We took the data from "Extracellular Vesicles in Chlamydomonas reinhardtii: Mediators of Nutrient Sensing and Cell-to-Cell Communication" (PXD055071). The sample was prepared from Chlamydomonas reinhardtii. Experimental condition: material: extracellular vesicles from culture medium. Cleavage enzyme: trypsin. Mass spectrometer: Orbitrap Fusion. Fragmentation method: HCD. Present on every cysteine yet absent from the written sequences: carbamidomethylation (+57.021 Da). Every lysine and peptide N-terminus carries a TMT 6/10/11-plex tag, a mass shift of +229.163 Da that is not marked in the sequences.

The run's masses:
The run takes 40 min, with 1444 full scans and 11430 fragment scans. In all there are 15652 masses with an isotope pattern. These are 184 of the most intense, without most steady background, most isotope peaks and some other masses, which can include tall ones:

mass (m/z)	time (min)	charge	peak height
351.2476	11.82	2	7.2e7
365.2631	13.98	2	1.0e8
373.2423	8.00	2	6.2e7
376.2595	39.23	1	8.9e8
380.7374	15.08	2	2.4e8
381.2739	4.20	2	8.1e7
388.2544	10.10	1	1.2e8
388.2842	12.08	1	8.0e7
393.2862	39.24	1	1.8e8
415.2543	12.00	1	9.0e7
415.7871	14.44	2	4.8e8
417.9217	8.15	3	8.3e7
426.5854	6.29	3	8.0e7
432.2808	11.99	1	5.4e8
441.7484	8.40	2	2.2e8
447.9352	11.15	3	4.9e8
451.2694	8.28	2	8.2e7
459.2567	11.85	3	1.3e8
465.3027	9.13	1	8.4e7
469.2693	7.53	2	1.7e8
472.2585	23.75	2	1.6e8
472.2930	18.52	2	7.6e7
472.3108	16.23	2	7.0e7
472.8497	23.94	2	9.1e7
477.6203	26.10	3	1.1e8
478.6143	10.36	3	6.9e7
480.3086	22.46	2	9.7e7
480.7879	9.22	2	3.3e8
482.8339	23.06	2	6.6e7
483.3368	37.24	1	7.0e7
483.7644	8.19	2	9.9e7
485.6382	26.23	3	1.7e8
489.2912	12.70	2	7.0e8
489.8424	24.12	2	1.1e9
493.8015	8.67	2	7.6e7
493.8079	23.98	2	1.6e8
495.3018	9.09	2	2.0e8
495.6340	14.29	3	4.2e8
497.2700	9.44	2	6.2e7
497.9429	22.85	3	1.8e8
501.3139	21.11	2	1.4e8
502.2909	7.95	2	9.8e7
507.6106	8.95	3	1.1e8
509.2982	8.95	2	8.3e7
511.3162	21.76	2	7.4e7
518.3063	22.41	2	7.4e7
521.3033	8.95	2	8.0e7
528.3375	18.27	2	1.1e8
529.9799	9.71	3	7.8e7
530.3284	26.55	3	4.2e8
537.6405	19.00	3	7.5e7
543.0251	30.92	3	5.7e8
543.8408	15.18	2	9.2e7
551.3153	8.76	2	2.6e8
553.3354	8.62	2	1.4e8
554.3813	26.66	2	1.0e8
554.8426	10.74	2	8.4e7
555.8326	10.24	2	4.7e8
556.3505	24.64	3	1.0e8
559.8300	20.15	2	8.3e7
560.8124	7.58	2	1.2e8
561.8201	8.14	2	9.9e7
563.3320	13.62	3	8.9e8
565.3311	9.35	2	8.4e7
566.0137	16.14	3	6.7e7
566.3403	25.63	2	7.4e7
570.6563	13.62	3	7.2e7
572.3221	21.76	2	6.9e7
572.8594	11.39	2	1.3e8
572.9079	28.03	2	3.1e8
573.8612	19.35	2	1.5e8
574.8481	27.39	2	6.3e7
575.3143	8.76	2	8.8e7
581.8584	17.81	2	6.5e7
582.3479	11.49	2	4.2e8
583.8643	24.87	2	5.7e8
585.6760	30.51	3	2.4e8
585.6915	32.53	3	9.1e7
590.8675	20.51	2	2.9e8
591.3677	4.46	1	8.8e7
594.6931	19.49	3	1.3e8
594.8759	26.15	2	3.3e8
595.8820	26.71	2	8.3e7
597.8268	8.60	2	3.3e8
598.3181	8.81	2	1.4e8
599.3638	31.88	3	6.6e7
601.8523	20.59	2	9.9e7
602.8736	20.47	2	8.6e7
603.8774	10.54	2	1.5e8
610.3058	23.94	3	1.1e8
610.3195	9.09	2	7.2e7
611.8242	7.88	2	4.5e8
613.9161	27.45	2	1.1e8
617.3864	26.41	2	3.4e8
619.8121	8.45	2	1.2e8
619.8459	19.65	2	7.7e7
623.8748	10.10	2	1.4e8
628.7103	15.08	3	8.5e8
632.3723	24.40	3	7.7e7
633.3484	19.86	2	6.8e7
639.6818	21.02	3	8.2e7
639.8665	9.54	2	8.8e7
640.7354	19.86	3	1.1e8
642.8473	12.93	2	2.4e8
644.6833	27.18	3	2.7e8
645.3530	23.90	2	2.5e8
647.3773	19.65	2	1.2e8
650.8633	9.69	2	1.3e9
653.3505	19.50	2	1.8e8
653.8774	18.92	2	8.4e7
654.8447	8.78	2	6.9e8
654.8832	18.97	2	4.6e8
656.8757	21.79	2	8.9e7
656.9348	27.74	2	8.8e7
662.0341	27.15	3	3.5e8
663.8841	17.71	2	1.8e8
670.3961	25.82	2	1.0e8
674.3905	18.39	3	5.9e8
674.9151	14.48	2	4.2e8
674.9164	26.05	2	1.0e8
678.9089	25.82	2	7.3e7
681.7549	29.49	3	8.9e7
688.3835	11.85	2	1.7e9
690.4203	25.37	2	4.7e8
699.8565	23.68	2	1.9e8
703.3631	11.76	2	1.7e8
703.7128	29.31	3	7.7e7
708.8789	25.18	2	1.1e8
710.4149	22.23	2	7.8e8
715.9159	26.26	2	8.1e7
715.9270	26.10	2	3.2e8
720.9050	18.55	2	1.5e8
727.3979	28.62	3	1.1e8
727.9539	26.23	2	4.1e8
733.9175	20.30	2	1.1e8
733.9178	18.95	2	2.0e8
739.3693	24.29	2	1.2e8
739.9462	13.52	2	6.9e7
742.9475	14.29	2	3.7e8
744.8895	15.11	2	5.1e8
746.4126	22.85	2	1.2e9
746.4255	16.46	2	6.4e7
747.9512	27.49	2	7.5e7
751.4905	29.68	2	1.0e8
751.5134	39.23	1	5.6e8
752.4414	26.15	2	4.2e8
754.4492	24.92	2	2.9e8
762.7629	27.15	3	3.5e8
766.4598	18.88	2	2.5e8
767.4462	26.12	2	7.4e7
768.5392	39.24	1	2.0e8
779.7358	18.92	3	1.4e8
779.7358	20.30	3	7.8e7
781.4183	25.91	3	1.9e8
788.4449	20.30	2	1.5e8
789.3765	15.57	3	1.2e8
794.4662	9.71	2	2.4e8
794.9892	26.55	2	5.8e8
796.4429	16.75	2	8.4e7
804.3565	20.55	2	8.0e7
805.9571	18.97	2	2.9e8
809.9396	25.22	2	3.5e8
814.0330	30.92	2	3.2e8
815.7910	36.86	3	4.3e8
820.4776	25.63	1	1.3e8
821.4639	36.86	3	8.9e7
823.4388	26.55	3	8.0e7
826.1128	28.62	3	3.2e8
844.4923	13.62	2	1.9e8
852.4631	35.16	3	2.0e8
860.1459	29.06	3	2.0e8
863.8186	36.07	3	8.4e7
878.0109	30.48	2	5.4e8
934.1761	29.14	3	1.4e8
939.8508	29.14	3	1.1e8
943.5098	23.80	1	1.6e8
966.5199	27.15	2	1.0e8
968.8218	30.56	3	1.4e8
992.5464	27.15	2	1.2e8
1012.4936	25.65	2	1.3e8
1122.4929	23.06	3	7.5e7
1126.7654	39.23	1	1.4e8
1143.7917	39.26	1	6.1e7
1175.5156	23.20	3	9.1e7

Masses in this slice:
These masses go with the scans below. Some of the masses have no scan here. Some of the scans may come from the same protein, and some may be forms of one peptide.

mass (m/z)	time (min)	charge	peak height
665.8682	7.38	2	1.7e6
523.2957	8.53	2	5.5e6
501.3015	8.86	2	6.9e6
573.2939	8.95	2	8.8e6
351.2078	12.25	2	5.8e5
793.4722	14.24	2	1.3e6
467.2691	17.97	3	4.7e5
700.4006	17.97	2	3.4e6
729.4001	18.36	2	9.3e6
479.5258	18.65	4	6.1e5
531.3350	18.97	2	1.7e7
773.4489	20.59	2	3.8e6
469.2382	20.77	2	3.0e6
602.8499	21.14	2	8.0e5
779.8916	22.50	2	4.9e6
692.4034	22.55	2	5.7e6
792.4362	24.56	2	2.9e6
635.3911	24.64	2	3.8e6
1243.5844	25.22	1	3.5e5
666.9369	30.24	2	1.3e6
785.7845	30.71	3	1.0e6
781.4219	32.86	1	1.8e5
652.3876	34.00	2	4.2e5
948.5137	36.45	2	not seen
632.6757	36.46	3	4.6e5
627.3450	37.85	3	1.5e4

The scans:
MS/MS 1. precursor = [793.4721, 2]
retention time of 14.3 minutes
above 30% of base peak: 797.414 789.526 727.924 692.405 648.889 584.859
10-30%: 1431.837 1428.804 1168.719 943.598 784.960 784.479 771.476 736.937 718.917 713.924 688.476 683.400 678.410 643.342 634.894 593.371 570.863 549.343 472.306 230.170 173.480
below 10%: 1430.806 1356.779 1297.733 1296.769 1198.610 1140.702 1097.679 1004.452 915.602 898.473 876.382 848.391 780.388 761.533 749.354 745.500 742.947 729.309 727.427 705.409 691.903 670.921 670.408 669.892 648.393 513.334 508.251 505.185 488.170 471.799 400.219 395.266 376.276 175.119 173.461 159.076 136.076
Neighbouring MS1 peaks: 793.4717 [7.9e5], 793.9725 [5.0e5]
Peptide call: TKTPGPGAQSAL
Estimated probability: 0.99
Next best: nothing close
Assignments: y7 643.342, y9 797.414, b2 688.476, b3 789.526, b5 943.598, b7 1097.679, b7^2+ 549.343, b8 1168.719, b8^2+ 584.859, b9 1296.769, b9^2+ 648.889, b10^2+ 692.405, b11^2+ 727.924, y4-H2O 400.219, y9-NH3 780.388, b10-H2O^2+ 683.400, b11-H2O^2+ 718.917, a3 761.533, a5 915.602, p-NH3^2+ 784.960, int SA 159.076, int PGPGAQ 508.251, intact tag 230.170

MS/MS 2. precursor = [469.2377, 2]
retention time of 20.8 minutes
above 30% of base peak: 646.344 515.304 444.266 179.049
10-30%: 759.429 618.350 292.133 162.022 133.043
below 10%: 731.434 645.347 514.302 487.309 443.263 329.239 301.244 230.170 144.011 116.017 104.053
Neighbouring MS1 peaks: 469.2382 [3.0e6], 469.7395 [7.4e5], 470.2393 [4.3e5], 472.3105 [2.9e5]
Peptide call: no confident match

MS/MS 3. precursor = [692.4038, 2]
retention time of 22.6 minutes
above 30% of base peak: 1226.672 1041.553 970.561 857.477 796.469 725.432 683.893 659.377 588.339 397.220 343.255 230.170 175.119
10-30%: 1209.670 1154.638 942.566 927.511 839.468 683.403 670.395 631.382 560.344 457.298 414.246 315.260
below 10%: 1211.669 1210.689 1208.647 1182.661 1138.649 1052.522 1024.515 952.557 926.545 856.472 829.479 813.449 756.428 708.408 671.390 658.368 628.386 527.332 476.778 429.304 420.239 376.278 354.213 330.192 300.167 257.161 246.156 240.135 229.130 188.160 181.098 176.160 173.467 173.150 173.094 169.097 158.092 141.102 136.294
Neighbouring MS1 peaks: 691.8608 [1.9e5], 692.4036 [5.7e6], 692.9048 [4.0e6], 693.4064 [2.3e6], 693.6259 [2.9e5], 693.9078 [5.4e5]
Peptide call: LNMAPTIPAAR
Estimated probability: 0.99
Next best: nothing close
Assignments: y1 175.119, y2 246.156, y4 414.246, y5 527.332, y7 725.432, y8 796.469, y9 927.511, y10 1041.553, b1 343.255, b2 457.298, b3 588.339, b4 659.377, b5 756.428, b6 857.477, b7 970.561, b9 1138.649, y1-NH3 158.092, y2-NH3 229.130, y3-NH3 300.167, y4-NH3 397.220, y7-NH3 708.408, y7-H2O^2+ 354.213, b6-H2O 839.468, b7-H2O 952.557, a1 315.260, a2 429.304, a3 560.344, a4 631.382, a6 829.479, a7 942.566, p-H2O^2+ 683.403, p-NH3^2+ 683.893, int AP-CO 141.102, int AP 169.097, int PAA 240.135, intact tag 230.170

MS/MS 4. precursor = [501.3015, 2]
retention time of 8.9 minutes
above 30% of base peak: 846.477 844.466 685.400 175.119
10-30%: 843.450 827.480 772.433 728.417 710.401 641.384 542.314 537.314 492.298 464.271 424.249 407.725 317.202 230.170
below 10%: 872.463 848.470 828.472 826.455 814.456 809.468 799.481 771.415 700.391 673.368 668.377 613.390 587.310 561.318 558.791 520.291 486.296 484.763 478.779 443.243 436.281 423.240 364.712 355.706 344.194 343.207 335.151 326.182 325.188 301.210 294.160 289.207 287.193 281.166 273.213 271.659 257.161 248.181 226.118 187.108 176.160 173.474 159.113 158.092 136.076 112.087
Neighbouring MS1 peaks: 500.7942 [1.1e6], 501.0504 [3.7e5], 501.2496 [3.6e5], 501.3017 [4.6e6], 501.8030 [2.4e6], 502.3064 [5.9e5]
Peptide call: SPQVSVR
Estimated probability: 0.95
Next best: nothing close
Assignments: y1 175.119, y6 685.400, y6^2+ 343.207, b1 317.202, b3 542.314, b4 641.384, b5 728.417, b6 827.480, y1-NH3 158.092, y2-NH3 257.161, y3-NH3 344.194, y6-NH3 668.377, b5-H2O 710.401, b6-H2O 809.468, a1 289.207, a4 613.390, p-H2O^2+ 492.298, int PQV 325.188, R-NH3 immonium 112.087, intact tag 230.170

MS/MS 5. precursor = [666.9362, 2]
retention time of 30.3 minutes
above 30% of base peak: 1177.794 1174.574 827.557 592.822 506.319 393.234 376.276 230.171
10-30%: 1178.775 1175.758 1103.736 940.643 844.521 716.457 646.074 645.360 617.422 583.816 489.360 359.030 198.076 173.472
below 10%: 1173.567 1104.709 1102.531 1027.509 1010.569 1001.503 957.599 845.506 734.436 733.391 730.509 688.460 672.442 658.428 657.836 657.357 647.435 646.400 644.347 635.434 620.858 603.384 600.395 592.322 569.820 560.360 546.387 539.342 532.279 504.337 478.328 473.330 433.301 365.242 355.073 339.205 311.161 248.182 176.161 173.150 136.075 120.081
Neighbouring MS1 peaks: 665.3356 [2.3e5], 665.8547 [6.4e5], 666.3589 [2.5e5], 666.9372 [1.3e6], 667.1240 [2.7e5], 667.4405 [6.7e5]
Peptide call: YLPIQLK
Estimated probability: 0.95
Next best: nothing close
Assignments: y1 376.276, y2 489.360, y3 617.422, y4 730.509, y5 827.557, y6 940.643, b1 393.234, b2 506.319, b4 716.457, b5 844.521, b6 957.599, y3-NH3 600.395, a1 365.242, a2 478.328, a4 688.460, p-NH3^2+ 658.428, int PIQ 339.205, Y immonium 136.075, intact tag 230.171

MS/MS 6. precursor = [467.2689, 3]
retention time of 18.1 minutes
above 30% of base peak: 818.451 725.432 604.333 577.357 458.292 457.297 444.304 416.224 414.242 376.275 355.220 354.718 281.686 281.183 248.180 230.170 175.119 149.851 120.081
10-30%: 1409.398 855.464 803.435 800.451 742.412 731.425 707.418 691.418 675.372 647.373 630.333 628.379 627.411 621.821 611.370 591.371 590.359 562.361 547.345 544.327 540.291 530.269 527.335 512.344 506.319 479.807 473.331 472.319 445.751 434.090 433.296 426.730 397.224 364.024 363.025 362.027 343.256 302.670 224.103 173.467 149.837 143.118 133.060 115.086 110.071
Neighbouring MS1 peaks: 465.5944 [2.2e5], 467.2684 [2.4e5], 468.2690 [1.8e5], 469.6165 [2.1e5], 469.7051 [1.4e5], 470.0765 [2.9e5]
Compared with scan 3, the neutral mass is about 15.99 Da heavier. Recurring here: that scan's b1, b2, y1, y4, y5 and y7. Moved by the same mass: scan 3's b3 to 604.333, b4 to 675.372.
Peptide call: LNM(ox)APTIPAAR
Estimated probability: 0.99
Next best: nothing close
Assignments: y1 175.119, y4 414.242, y5 527.335, y6 628.379, y7 725.432, b1 343.256, b2 457.297, b3 604.333, b4 675.372, y4-NH3 397.224, y7-H2O 707.418, b4-CH4SO 611.370, b6-H2O 855.464, a4 647.373, intact tag 230.170

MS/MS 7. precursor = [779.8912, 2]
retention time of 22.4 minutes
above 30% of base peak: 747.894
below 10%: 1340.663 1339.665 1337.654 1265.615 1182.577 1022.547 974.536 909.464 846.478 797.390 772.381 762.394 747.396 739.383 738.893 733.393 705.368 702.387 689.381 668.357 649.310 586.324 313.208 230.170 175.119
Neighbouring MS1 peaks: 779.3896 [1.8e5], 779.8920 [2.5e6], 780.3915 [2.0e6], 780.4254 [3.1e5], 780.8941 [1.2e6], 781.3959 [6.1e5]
Peptide call: M(ox)CLFLQSCVR
Estimated probability: 0.90
Next best: nothing close
Assignments: y1 175.119, y5 649.310, y6 762.394, y7 909.464, y8 1022.547, y9 1182.577, b4 797.390, b3-CH4SO 586.324, b4-CH4SO 733.393, b5-CH4SO 846.478, b6-CH4SO 974.536, p-CH4SO^2+ 747.894, intact tag 230.170

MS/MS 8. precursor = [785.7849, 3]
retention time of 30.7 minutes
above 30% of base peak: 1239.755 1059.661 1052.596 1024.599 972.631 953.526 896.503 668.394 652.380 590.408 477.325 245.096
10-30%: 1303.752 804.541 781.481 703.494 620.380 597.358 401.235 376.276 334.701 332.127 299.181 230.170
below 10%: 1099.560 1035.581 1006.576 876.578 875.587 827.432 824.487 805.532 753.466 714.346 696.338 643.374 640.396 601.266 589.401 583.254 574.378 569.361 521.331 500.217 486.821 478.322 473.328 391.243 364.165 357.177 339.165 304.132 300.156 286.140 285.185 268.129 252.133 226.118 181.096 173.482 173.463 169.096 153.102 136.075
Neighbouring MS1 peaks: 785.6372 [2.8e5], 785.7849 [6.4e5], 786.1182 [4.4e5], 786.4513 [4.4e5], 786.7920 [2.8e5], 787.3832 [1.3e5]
Peptide call: GNPVAIDGVPM(ox)SPATILTK
Estimated probability: 0.99
Next best: nothing close
Assignments: y1 376.276, y2 477.325, y3 590.408, y4 703.494, y5 804.541, y6 875.587, y7 972.631, y7^2+ 486.821, y8 1059.661, y10 1303.752, y10^2+ 652.380, b2 401.235, b4 597.358, b5 668.394, b6 781.481, b7 896.503, b8 953.526, b9 1052.596, y8-H2O^2+ 521.331, y10-CH4SO 1239.755, y10-CH4SO^2+ 620.380, y10-H2O^2+ 643.374, a4 569.361, a5 640.396, a9 1024.599, int PA 169.096, int PM(ox) 245.096, int IDG 286.140, int AID 300.156, int PM(ox)S 332.127, int AIDG 357.177, int PM(ox)SPA 500.217, int PM(ox)SPAT 601.266, intact tag 230.170

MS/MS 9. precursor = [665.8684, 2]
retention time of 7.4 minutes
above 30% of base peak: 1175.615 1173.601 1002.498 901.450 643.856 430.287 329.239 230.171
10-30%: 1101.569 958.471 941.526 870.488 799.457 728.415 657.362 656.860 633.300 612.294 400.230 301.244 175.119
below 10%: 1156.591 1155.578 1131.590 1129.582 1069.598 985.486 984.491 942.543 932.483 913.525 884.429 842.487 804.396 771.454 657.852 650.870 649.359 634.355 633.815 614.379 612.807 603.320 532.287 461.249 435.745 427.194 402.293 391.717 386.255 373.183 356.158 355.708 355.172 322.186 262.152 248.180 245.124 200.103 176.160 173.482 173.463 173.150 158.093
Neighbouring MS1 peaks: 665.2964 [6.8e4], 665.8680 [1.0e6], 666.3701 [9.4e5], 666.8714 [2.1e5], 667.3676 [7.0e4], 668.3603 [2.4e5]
Peptide call: VTPSNAAAQSR
Estimated probability: 0.99
Next best: nothing close
Assignments: y1 175.119, y2 262.152, y4 461.249, y5 532.287, y6 603.320, y8 804.396, y9 901.450, y10 1002.498, b1 329.239, b2 430.287, b4 614.379, b5 728.415, b6 799.457, b7 870.488, b8 941.526, y1-NH3 158.093, y2-NH3 245.124, y3-NH3 373.183, y9-NH3 884.429, y10-H2O 984.491, a1 301.244, a2 402.293, a6 771.454, a8 913.525, p-H2O^2+ 656.860, p-NH3^2+ 657.362, int AQ 200.103, intact tag 230.171, y10-H2O isotope 985.486

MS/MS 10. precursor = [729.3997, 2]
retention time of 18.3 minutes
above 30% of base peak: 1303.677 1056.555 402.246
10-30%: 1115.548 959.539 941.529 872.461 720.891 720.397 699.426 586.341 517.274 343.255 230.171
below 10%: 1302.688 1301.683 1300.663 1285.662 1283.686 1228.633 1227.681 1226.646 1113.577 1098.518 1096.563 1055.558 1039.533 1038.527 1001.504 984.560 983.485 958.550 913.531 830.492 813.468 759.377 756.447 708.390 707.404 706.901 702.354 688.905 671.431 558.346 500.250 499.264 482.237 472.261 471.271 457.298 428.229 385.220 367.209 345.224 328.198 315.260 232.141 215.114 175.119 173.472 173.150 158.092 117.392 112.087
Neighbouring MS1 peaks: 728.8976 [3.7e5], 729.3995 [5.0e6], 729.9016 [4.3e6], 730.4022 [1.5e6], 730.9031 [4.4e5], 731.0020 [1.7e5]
Peptide call: LNELGGQN(deam)GIGR
Estimated probability: 0.99
Next best: nothing close
Assignments: y1 175.119, y2 232.141, y3 345.224, y4 402.246, y5 517.274, y7 702.354, y8 759.377, y9 872.461, y10 1001.504, y11 1115.548, b1 343.255, b2 457.298, b3 586.341, b4 699.426, b5 756.447, b6 813.468, b7 941.529, b8 1056.555, b9 1113.577, b11 1283.686, y1-NH3 158.092, y2-NH3 215.114, y3-NH3 328.198, y4-NH3 385.220, y5-NH3 500.250, y10-H2O 983.485, y11-NH3 1098.518, b8-NH3 1039.533, a1 315.260, a3 558.346, a4 671.431, a7 913.531, p-H2O^2+ 720.397, p-NH3^2+ 720.891, R-NH3 immonium 112.087, intact tag 230.171

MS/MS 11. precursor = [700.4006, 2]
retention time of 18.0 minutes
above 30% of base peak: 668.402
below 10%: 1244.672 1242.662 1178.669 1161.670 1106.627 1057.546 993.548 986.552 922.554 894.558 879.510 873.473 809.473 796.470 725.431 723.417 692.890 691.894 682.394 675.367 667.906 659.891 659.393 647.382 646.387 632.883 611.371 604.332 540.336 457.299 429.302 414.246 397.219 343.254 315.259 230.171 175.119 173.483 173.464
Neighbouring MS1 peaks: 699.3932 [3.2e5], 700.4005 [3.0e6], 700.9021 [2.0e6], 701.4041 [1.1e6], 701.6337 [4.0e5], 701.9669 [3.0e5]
Same neutral mass as scan 6, in a different charge state and at about the same time. Shared peaks include scan 6's b1, b2, b3, b4, y1, y4 and y7.
Peptide call: LNM(ox)APTIPAAR
Estimated probability: 0.99
Next best: nothing close
Assignments: y1 175.119, y4 414.246, y7 725.431, y8 796.470, y10 1057.546, b1 343.254, b2 457.299, b3 604.332, b4 675.367, b6 873.473, b7 986.552, y4-NH3 397.219, y9-CH4SO 879.510, y10-CH4SO 993.548, b3-CH4SO 540.336, b4-CH4SO 611.371, b6-CH4SO 809.473, b7-CH4SO 922.554, a1 315.259, a2 429.302, p-CH4SO^2+ 668.402, p-NH3^2+ 691.894, intact tag 230.171

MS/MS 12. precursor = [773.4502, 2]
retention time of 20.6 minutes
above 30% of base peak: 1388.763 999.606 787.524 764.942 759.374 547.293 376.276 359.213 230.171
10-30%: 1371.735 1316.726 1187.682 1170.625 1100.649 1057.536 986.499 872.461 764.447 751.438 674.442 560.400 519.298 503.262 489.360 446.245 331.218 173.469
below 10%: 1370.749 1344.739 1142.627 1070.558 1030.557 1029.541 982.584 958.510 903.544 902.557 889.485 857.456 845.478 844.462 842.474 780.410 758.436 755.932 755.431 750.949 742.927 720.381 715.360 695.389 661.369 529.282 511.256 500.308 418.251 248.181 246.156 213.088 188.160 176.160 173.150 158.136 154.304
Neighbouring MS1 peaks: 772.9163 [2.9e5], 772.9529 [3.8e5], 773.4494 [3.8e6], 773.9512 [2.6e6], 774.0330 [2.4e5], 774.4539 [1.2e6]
Peptide call: ESTPDINALK
Estimated probability: 0.99
Next best: nothing close
Assignments: y1 376.276, y2 489.360, y3 560.400, y4 674.442, y5 787.524, y6 902.557, y7 999.606, y7^2+ 500.308, y8 1100.649, y9 1187.682, b1 359.213, b2 446.245, b3 547.293, b5 759.374, b6 872.461, b7 986.499, b8 1057.536, b9 1170.625, y7-NH3 982.584, b3-H2O 529.282, a1 331.218, a2 418.251, a3 519.298, a6 844.462, a7 958.510, a8 1029.541, a9 1142.627, p-H2O^2+ 764.447, p-NH3^2+ 764.942, int PD 213.088, int PDINA 511.256, intact tag 230.171

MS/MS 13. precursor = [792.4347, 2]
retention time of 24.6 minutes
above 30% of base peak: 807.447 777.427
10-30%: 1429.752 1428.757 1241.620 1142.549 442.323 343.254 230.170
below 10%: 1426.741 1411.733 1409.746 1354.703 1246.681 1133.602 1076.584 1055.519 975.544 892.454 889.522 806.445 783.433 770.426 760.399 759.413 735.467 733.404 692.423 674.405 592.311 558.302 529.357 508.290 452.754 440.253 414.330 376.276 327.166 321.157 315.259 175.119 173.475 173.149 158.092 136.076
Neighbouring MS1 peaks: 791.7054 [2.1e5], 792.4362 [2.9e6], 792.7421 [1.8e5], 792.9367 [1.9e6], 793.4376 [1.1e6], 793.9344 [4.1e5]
Peptide call: LVSYDPATGIYR
Estimated probability: 0.99
Next best: nothing close
Assignments: y1 175.119, y4 508.290, y7 777.427, y8 892.454, y9 1055.519, y10 1142.549, y11 1241.620, b1 343.254, b2 442.323, b3 529.357, b4 692.423, b5 807.447, b7 975.544, b8 1076.584, b9 1133.602, b10 1246.681, b11 1409.746, y1-NH3 158.092, y2-NH3 321.157, y5-NH3 592.311, y7-H2O 759.413, y7-NH3 760.399, b4-H2O 674.405, a1 315.259, a2 414.330, p-H2O^2+ 783.433, int PATG 327.166, int PATGI 440.253, Y immonium 136.076, intact tag 230.170

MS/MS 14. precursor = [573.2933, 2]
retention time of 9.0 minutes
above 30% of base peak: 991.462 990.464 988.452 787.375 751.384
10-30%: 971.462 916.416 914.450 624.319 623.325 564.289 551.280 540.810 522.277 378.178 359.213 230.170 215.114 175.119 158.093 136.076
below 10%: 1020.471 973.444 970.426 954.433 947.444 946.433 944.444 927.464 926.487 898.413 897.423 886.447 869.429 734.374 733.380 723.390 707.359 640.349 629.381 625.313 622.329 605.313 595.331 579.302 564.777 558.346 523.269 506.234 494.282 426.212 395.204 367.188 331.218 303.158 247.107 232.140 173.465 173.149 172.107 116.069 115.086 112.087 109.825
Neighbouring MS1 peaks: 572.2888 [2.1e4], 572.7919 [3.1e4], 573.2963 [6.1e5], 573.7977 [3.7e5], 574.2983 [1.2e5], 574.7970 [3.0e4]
Peptide call: EYTQYGR
Estimated probability: 0.99
Next best: nothing close
Assignments: y1 175.119, y2 232.140, y3 395.204, y6 787.375, b1 359.213, b2 522.277, b3 623.325, b4 751.384, b5 914.450, b6 971.462, y1-NH3 158.093, y2-NH3 215.114, y3-NH3 378.178, y4-NH3 506.234, b3-H2O 605.313, b4-H2O 733.380, b5-NH3 897.423, b6-NH3 954.433, a1 331.218, a2 494.282, a3 595.331, a4 723.390, a5 886.447, p-H2O^2+ 564.289, p-NH3^2+ 564.777, R-NH3 immonium 112.087, Y immonium 136.076, intact tag 230.170

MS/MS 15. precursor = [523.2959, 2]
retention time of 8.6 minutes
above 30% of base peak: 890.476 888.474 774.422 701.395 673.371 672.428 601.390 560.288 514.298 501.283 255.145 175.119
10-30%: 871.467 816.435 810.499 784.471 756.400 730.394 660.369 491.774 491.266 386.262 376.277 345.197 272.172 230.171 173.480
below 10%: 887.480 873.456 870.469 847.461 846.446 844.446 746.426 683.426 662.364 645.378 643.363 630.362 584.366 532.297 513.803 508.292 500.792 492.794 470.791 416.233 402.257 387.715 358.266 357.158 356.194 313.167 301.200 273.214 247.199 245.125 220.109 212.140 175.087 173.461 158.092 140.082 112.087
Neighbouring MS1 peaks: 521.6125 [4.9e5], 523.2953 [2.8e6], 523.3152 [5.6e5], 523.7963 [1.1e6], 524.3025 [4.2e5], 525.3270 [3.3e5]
Peptide call: DAGSITPR
Estimated probability: 0.99
Next best: nothing close
Assignments: y1 175.119, y2 272.172, y6 630.362, y7 701.395, b1 345.197, b2 416.233, b4 560.288, b5 673.371, b6 774.422, b7 871.467, y1-NH3 158.092, y2-NH3 255.145, y3-NH3 356.194, b6-H2O 756.400, a4 532.297, a5 645.378, a6 746.426, R-NH3 immonium 112.087, intact tag 230.171

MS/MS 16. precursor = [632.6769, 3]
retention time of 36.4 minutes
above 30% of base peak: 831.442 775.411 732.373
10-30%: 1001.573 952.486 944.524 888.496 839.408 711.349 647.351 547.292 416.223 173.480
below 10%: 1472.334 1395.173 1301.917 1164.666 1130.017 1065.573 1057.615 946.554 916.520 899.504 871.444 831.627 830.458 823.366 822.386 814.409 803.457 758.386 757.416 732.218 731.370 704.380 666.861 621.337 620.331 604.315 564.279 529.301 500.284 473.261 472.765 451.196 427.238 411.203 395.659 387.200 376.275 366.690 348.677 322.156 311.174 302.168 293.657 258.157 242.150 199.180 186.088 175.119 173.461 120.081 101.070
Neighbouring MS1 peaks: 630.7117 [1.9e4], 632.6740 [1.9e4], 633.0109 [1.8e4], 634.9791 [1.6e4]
Peptide call: ESTGQVLLQFLEM(ox)R
Estimated probability: 0.99
Next best: nothing close
Assignments: y1 175.119, y2 322.156, y3 451.196, y4 564.279, y5 711.349, y6 839.408, y7 952.486, y8 1065.573, b3 547.292, b4 604.315, b5 732.373, b6 831.442, b7 944.524, b8 1057.615, y2-CH4SO 258.157, y3-CH4SO 387.200, y4-CH4SO 500.284, y5-CH4SO 647.351, y6-CH4SO 775.411, y6-NH3 822.386, y6-H2O^2+ 411.203, y7-CH4SO 888.496, y8-CH4SO 1001.573, b6-NH3 814.409, a5 704.380, int GQ 186.088, int LQ 242.150, Q immonium 101.070, F immonium 120.081

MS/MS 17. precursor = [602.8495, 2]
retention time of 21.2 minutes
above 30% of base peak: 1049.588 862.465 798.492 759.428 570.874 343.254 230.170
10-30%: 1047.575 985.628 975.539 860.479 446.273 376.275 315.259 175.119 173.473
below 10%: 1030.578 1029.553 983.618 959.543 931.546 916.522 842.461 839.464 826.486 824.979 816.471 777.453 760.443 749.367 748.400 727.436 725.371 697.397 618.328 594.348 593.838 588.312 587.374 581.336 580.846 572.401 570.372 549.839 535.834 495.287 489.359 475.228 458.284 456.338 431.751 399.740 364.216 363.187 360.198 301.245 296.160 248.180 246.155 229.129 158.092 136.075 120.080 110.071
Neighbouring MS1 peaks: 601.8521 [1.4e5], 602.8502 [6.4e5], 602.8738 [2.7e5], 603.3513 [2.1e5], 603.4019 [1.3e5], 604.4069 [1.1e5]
Peptide call: LLMGDTVAR
Estimated probability: 0.99
Next best: nothing close
Assignments: y1 175.119, y2 246.155, y4 446.273, y6 618.328, y7 749.367, b1 343.254, b2 456.338, b3 587.374, b5 759.428, b6 860.479, b7 959.543, b8 1030.578, y1-NH3 158.092, y2-NH3 229.129, b6-H2O 842.461, a1 315.259, a7 931.546, p-H2O^2+ 593.838, intact tag 230.170

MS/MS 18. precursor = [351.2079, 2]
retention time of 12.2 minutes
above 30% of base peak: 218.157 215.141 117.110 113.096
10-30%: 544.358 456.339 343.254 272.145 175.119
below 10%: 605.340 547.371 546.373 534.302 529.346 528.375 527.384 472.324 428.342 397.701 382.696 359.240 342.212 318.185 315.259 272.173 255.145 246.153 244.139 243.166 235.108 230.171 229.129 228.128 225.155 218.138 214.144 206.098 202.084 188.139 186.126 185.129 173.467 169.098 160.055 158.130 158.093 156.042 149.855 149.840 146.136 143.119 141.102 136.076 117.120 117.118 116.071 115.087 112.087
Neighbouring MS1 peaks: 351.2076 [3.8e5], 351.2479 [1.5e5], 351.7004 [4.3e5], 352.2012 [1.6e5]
Peptide call: none found

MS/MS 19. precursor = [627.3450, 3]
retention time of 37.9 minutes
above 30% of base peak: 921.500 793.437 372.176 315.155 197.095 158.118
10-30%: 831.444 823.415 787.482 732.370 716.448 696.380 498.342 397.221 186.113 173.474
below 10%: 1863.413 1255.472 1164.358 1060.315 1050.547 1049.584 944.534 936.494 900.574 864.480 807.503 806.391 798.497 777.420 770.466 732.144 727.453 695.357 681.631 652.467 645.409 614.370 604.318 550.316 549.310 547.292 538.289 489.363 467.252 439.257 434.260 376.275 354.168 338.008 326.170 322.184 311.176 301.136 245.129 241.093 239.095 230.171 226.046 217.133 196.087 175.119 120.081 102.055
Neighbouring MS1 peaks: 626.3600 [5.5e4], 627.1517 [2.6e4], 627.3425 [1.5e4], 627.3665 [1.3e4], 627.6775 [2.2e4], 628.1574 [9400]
Relative to scan 16, the neutral mass is about 16.00 Da lighter. The peaks in common include scan 16's b3, b4, b5, b6, b7 and y1. Moved by the same mass: that scan's y5 to 695.357, y6 to 823.415, y7 to 936.494, y8 to 1049.584.
Peptide call: ESTGQVLLQFLEMR
Estimated probability: 0.90
Next best: nothing close
Assignments: y1 175.119, y5 695.357, y6 823.415, y7 936.494, y8 1049.584, b3 547.292, b4 604.318, b5 732.370, b6 831.444, b7 944.534, y6-NH3 806.391, E immonium 102.055, F immonium 120.081, intact tag 230.171

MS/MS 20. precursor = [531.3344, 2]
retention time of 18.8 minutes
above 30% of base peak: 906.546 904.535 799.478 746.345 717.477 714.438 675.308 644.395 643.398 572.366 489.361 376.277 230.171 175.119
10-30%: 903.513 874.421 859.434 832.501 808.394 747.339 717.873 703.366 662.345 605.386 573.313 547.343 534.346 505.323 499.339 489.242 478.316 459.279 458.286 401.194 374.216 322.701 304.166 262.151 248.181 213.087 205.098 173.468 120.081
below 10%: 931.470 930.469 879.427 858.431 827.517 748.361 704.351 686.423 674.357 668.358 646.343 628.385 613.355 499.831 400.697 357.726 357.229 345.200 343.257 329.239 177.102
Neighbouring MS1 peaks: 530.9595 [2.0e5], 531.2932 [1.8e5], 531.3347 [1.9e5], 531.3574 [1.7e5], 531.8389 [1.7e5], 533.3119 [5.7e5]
Peptide call: none found

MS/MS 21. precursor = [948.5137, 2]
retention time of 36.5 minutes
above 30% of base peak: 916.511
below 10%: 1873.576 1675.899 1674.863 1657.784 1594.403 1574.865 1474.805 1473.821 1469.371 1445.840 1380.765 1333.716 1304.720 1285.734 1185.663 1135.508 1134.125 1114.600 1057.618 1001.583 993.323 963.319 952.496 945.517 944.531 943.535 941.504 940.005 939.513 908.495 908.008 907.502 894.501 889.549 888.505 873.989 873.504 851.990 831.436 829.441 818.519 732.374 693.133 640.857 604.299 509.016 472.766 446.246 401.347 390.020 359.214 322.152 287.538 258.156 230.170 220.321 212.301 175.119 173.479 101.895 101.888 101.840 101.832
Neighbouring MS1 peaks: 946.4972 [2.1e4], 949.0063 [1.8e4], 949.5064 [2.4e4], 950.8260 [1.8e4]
The same neutral mass as scan 16, at another charge and at about the same time. The peaks in common include scan 16's b5, b6, b7, b8, y1, y2 and y7.
Peptide call: ESTGQVLLQFLEM(ox)R
Estimated probability: 0.99
Next best: nothing close
Assignments: y1 175.119, y2 322.152, y7 952.496, b1 359.214, b2 446.246, b5 732.374, b6 831.436, b7 944.531, b8 1057.618, b9 1185.663, b11 1445.840, b12 1574.865, y2-CH4SO 258.156, y8-CH4SO 1001.583, y11-CH4SO 1285.734, p-CH4SO^2+ 916.511, p-H2O^2+ 939.513, p-NH3^2+ 940.005, intact tag 230.170

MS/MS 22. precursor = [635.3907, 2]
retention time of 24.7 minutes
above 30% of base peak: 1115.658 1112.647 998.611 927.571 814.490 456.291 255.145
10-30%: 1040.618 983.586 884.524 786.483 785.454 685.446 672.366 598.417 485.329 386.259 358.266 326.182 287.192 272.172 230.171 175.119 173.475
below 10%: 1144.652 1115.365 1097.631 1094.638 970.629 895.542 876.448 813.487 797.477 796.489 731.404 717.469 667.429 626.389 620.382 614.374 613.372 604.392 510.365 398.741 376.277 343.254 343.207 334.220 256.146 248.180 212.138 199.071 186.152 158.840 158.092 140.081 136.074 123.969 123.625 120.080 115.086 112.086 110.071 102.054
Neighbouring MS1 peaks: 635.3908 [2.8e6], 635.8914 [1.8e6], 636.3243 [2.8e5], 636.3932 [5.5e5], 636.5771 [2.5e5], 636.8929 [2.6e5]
Peptide call: GVVLSELAPR
Estimated probability: 0.99
Next best: nothing close
Assignments: y1 175.119, y2 272.172, y3 343.207, y4 456.291, y6 672.366, y7 785.454, y8 884.524, y9 983.586, b1 287.192, b2 386.259, b3 485.329, b4 598.417, b5 685.446, b6 814.490, b7 927.571, b8 998.611, y1-NH3 158.092, y2-NH3 255.145, y3-NH3 326.182, b5-H2O 667.429, a2 358.266, p-H2O^2+ 626.389, E immonium 102.054, R-NH3 immonium 112.086, intact tag 230.171

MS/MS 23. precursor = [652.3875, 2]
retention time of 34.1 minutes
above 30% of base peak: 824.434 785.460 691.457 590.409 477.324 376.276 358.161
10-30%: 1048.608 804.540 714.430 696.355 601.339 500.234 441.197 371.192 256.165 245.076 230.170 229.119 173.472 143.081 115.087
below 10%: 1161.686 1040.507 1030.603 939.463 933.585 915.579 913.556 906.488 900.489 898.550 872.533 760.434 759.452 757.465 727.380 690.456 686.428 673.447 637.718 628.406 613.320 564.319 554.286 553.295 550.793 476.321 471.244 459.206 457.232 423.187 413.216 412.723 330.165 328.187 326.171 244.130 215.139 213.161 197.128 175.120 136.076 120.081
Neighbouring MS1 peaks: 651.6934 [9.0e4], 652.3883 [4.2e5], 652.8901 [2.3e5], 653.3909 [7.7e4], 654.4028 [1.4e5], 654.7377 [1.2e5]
Peptide call: unknown

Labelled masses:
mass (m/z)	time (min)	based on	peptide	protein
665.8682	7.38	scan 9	VTPSNAAAQSR	Uncharacterized protein (A0A2K3DDQ0)
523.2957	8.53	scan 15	DAGSITPR	Uncharacterized protein (A0A2K3DDQ0)
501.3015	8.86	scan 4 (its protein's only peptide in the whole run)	SPQVSVR	Nucleotide-diphospho-sugar transferase domain-containing protein (A8J2E5) (rests on one peptide)
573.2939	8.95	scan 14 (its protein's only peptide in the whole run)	EYTQYGR	Calpain catalytic domain-containing protein (A0A2K3E334) (rests on one peptide)
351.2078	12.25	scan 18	no label	-
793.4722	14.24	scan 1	TKTPGPGAQSAL	RPS14
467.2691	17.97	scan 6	LNM(ox)APTIPAAR	rps4
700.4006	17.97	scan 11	LNM(ox)APTIPAAR	rps4
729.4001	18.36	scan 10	LNELGGQN(deam)GIGR	argininosuccinate synthase (A8J506)
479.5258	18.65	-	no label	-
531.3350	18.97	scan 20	no label	-
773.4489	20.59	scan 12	ESTPDINALK	shmt
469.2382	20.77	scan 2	no label	-
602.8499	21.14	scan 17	LLMGDTVAR	PhoD-like phosphatase domain-containing protein (A0A2K3E7N7)
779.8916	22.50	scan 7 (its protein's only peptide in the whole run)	M(ox)CLFLQSCVR	EF-hand domain-containing protein (A8IXR0) (rests on one peptide)
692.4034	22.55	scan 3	LNMAPTIPAAR	rps4
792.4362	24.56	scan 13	LVSYDPATGIYR	PhoD-like phosphatase domain-containing protein (A0A2K3E7N7)
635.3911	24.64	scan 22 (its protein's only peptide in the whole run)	GVVLSELAPR	Protein kinase domain-containing protein (A0A2K3D3T4) (rests on one peptide)
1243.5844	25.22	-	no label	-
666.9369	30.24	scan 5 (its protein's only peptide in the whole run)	YLPIQLK	Peptidase M14 domain-containing protein (A0A2K3DK64) (rests on one peptide)
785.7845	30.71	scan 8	GNPVAIDGVPM(ox)SPATILTK	argininosuccinate synthase (A8J506)
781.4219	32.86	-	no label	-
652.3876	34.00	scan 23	no label	-
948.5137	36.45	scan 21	ESTGQVLLQFLEM(ox)R	rps4
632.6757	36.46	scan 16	ESTGQVLLQFLEM(ox)R	rps4
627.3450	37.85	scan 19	ESTGQVLLQFLEMR	rps4

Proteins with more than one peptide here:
- Scans 3, 6, 11, 16, 19 and 21: 2 peptides of Small ribosomal subunit protein uS4c (rps4, P48270). These scans cover residues 98-111 and 119-129 of its 257 residues.
- Scans 8 and 10: 2 peptides of argininosuccinate synthase (CHLRE_09g416050v5, A8J506). These scans cover residues 265-295 of its 441 residues.
- Scans 9 and 15: 2 peptides of Uncharacterized protein (CHLRE_09g387900v5, A0A2K3DDQ0). These scans cover residues 459-466 and 689-699 of its 2480 residues.
- Scans 13 and 17: 2 peptides of PhoD-like phosphatase domain-containing protein (CHLRE_01g045150v5, A0A2K3E7N7). These scans cover residues 40-51 and 540-548 of its 634 residues.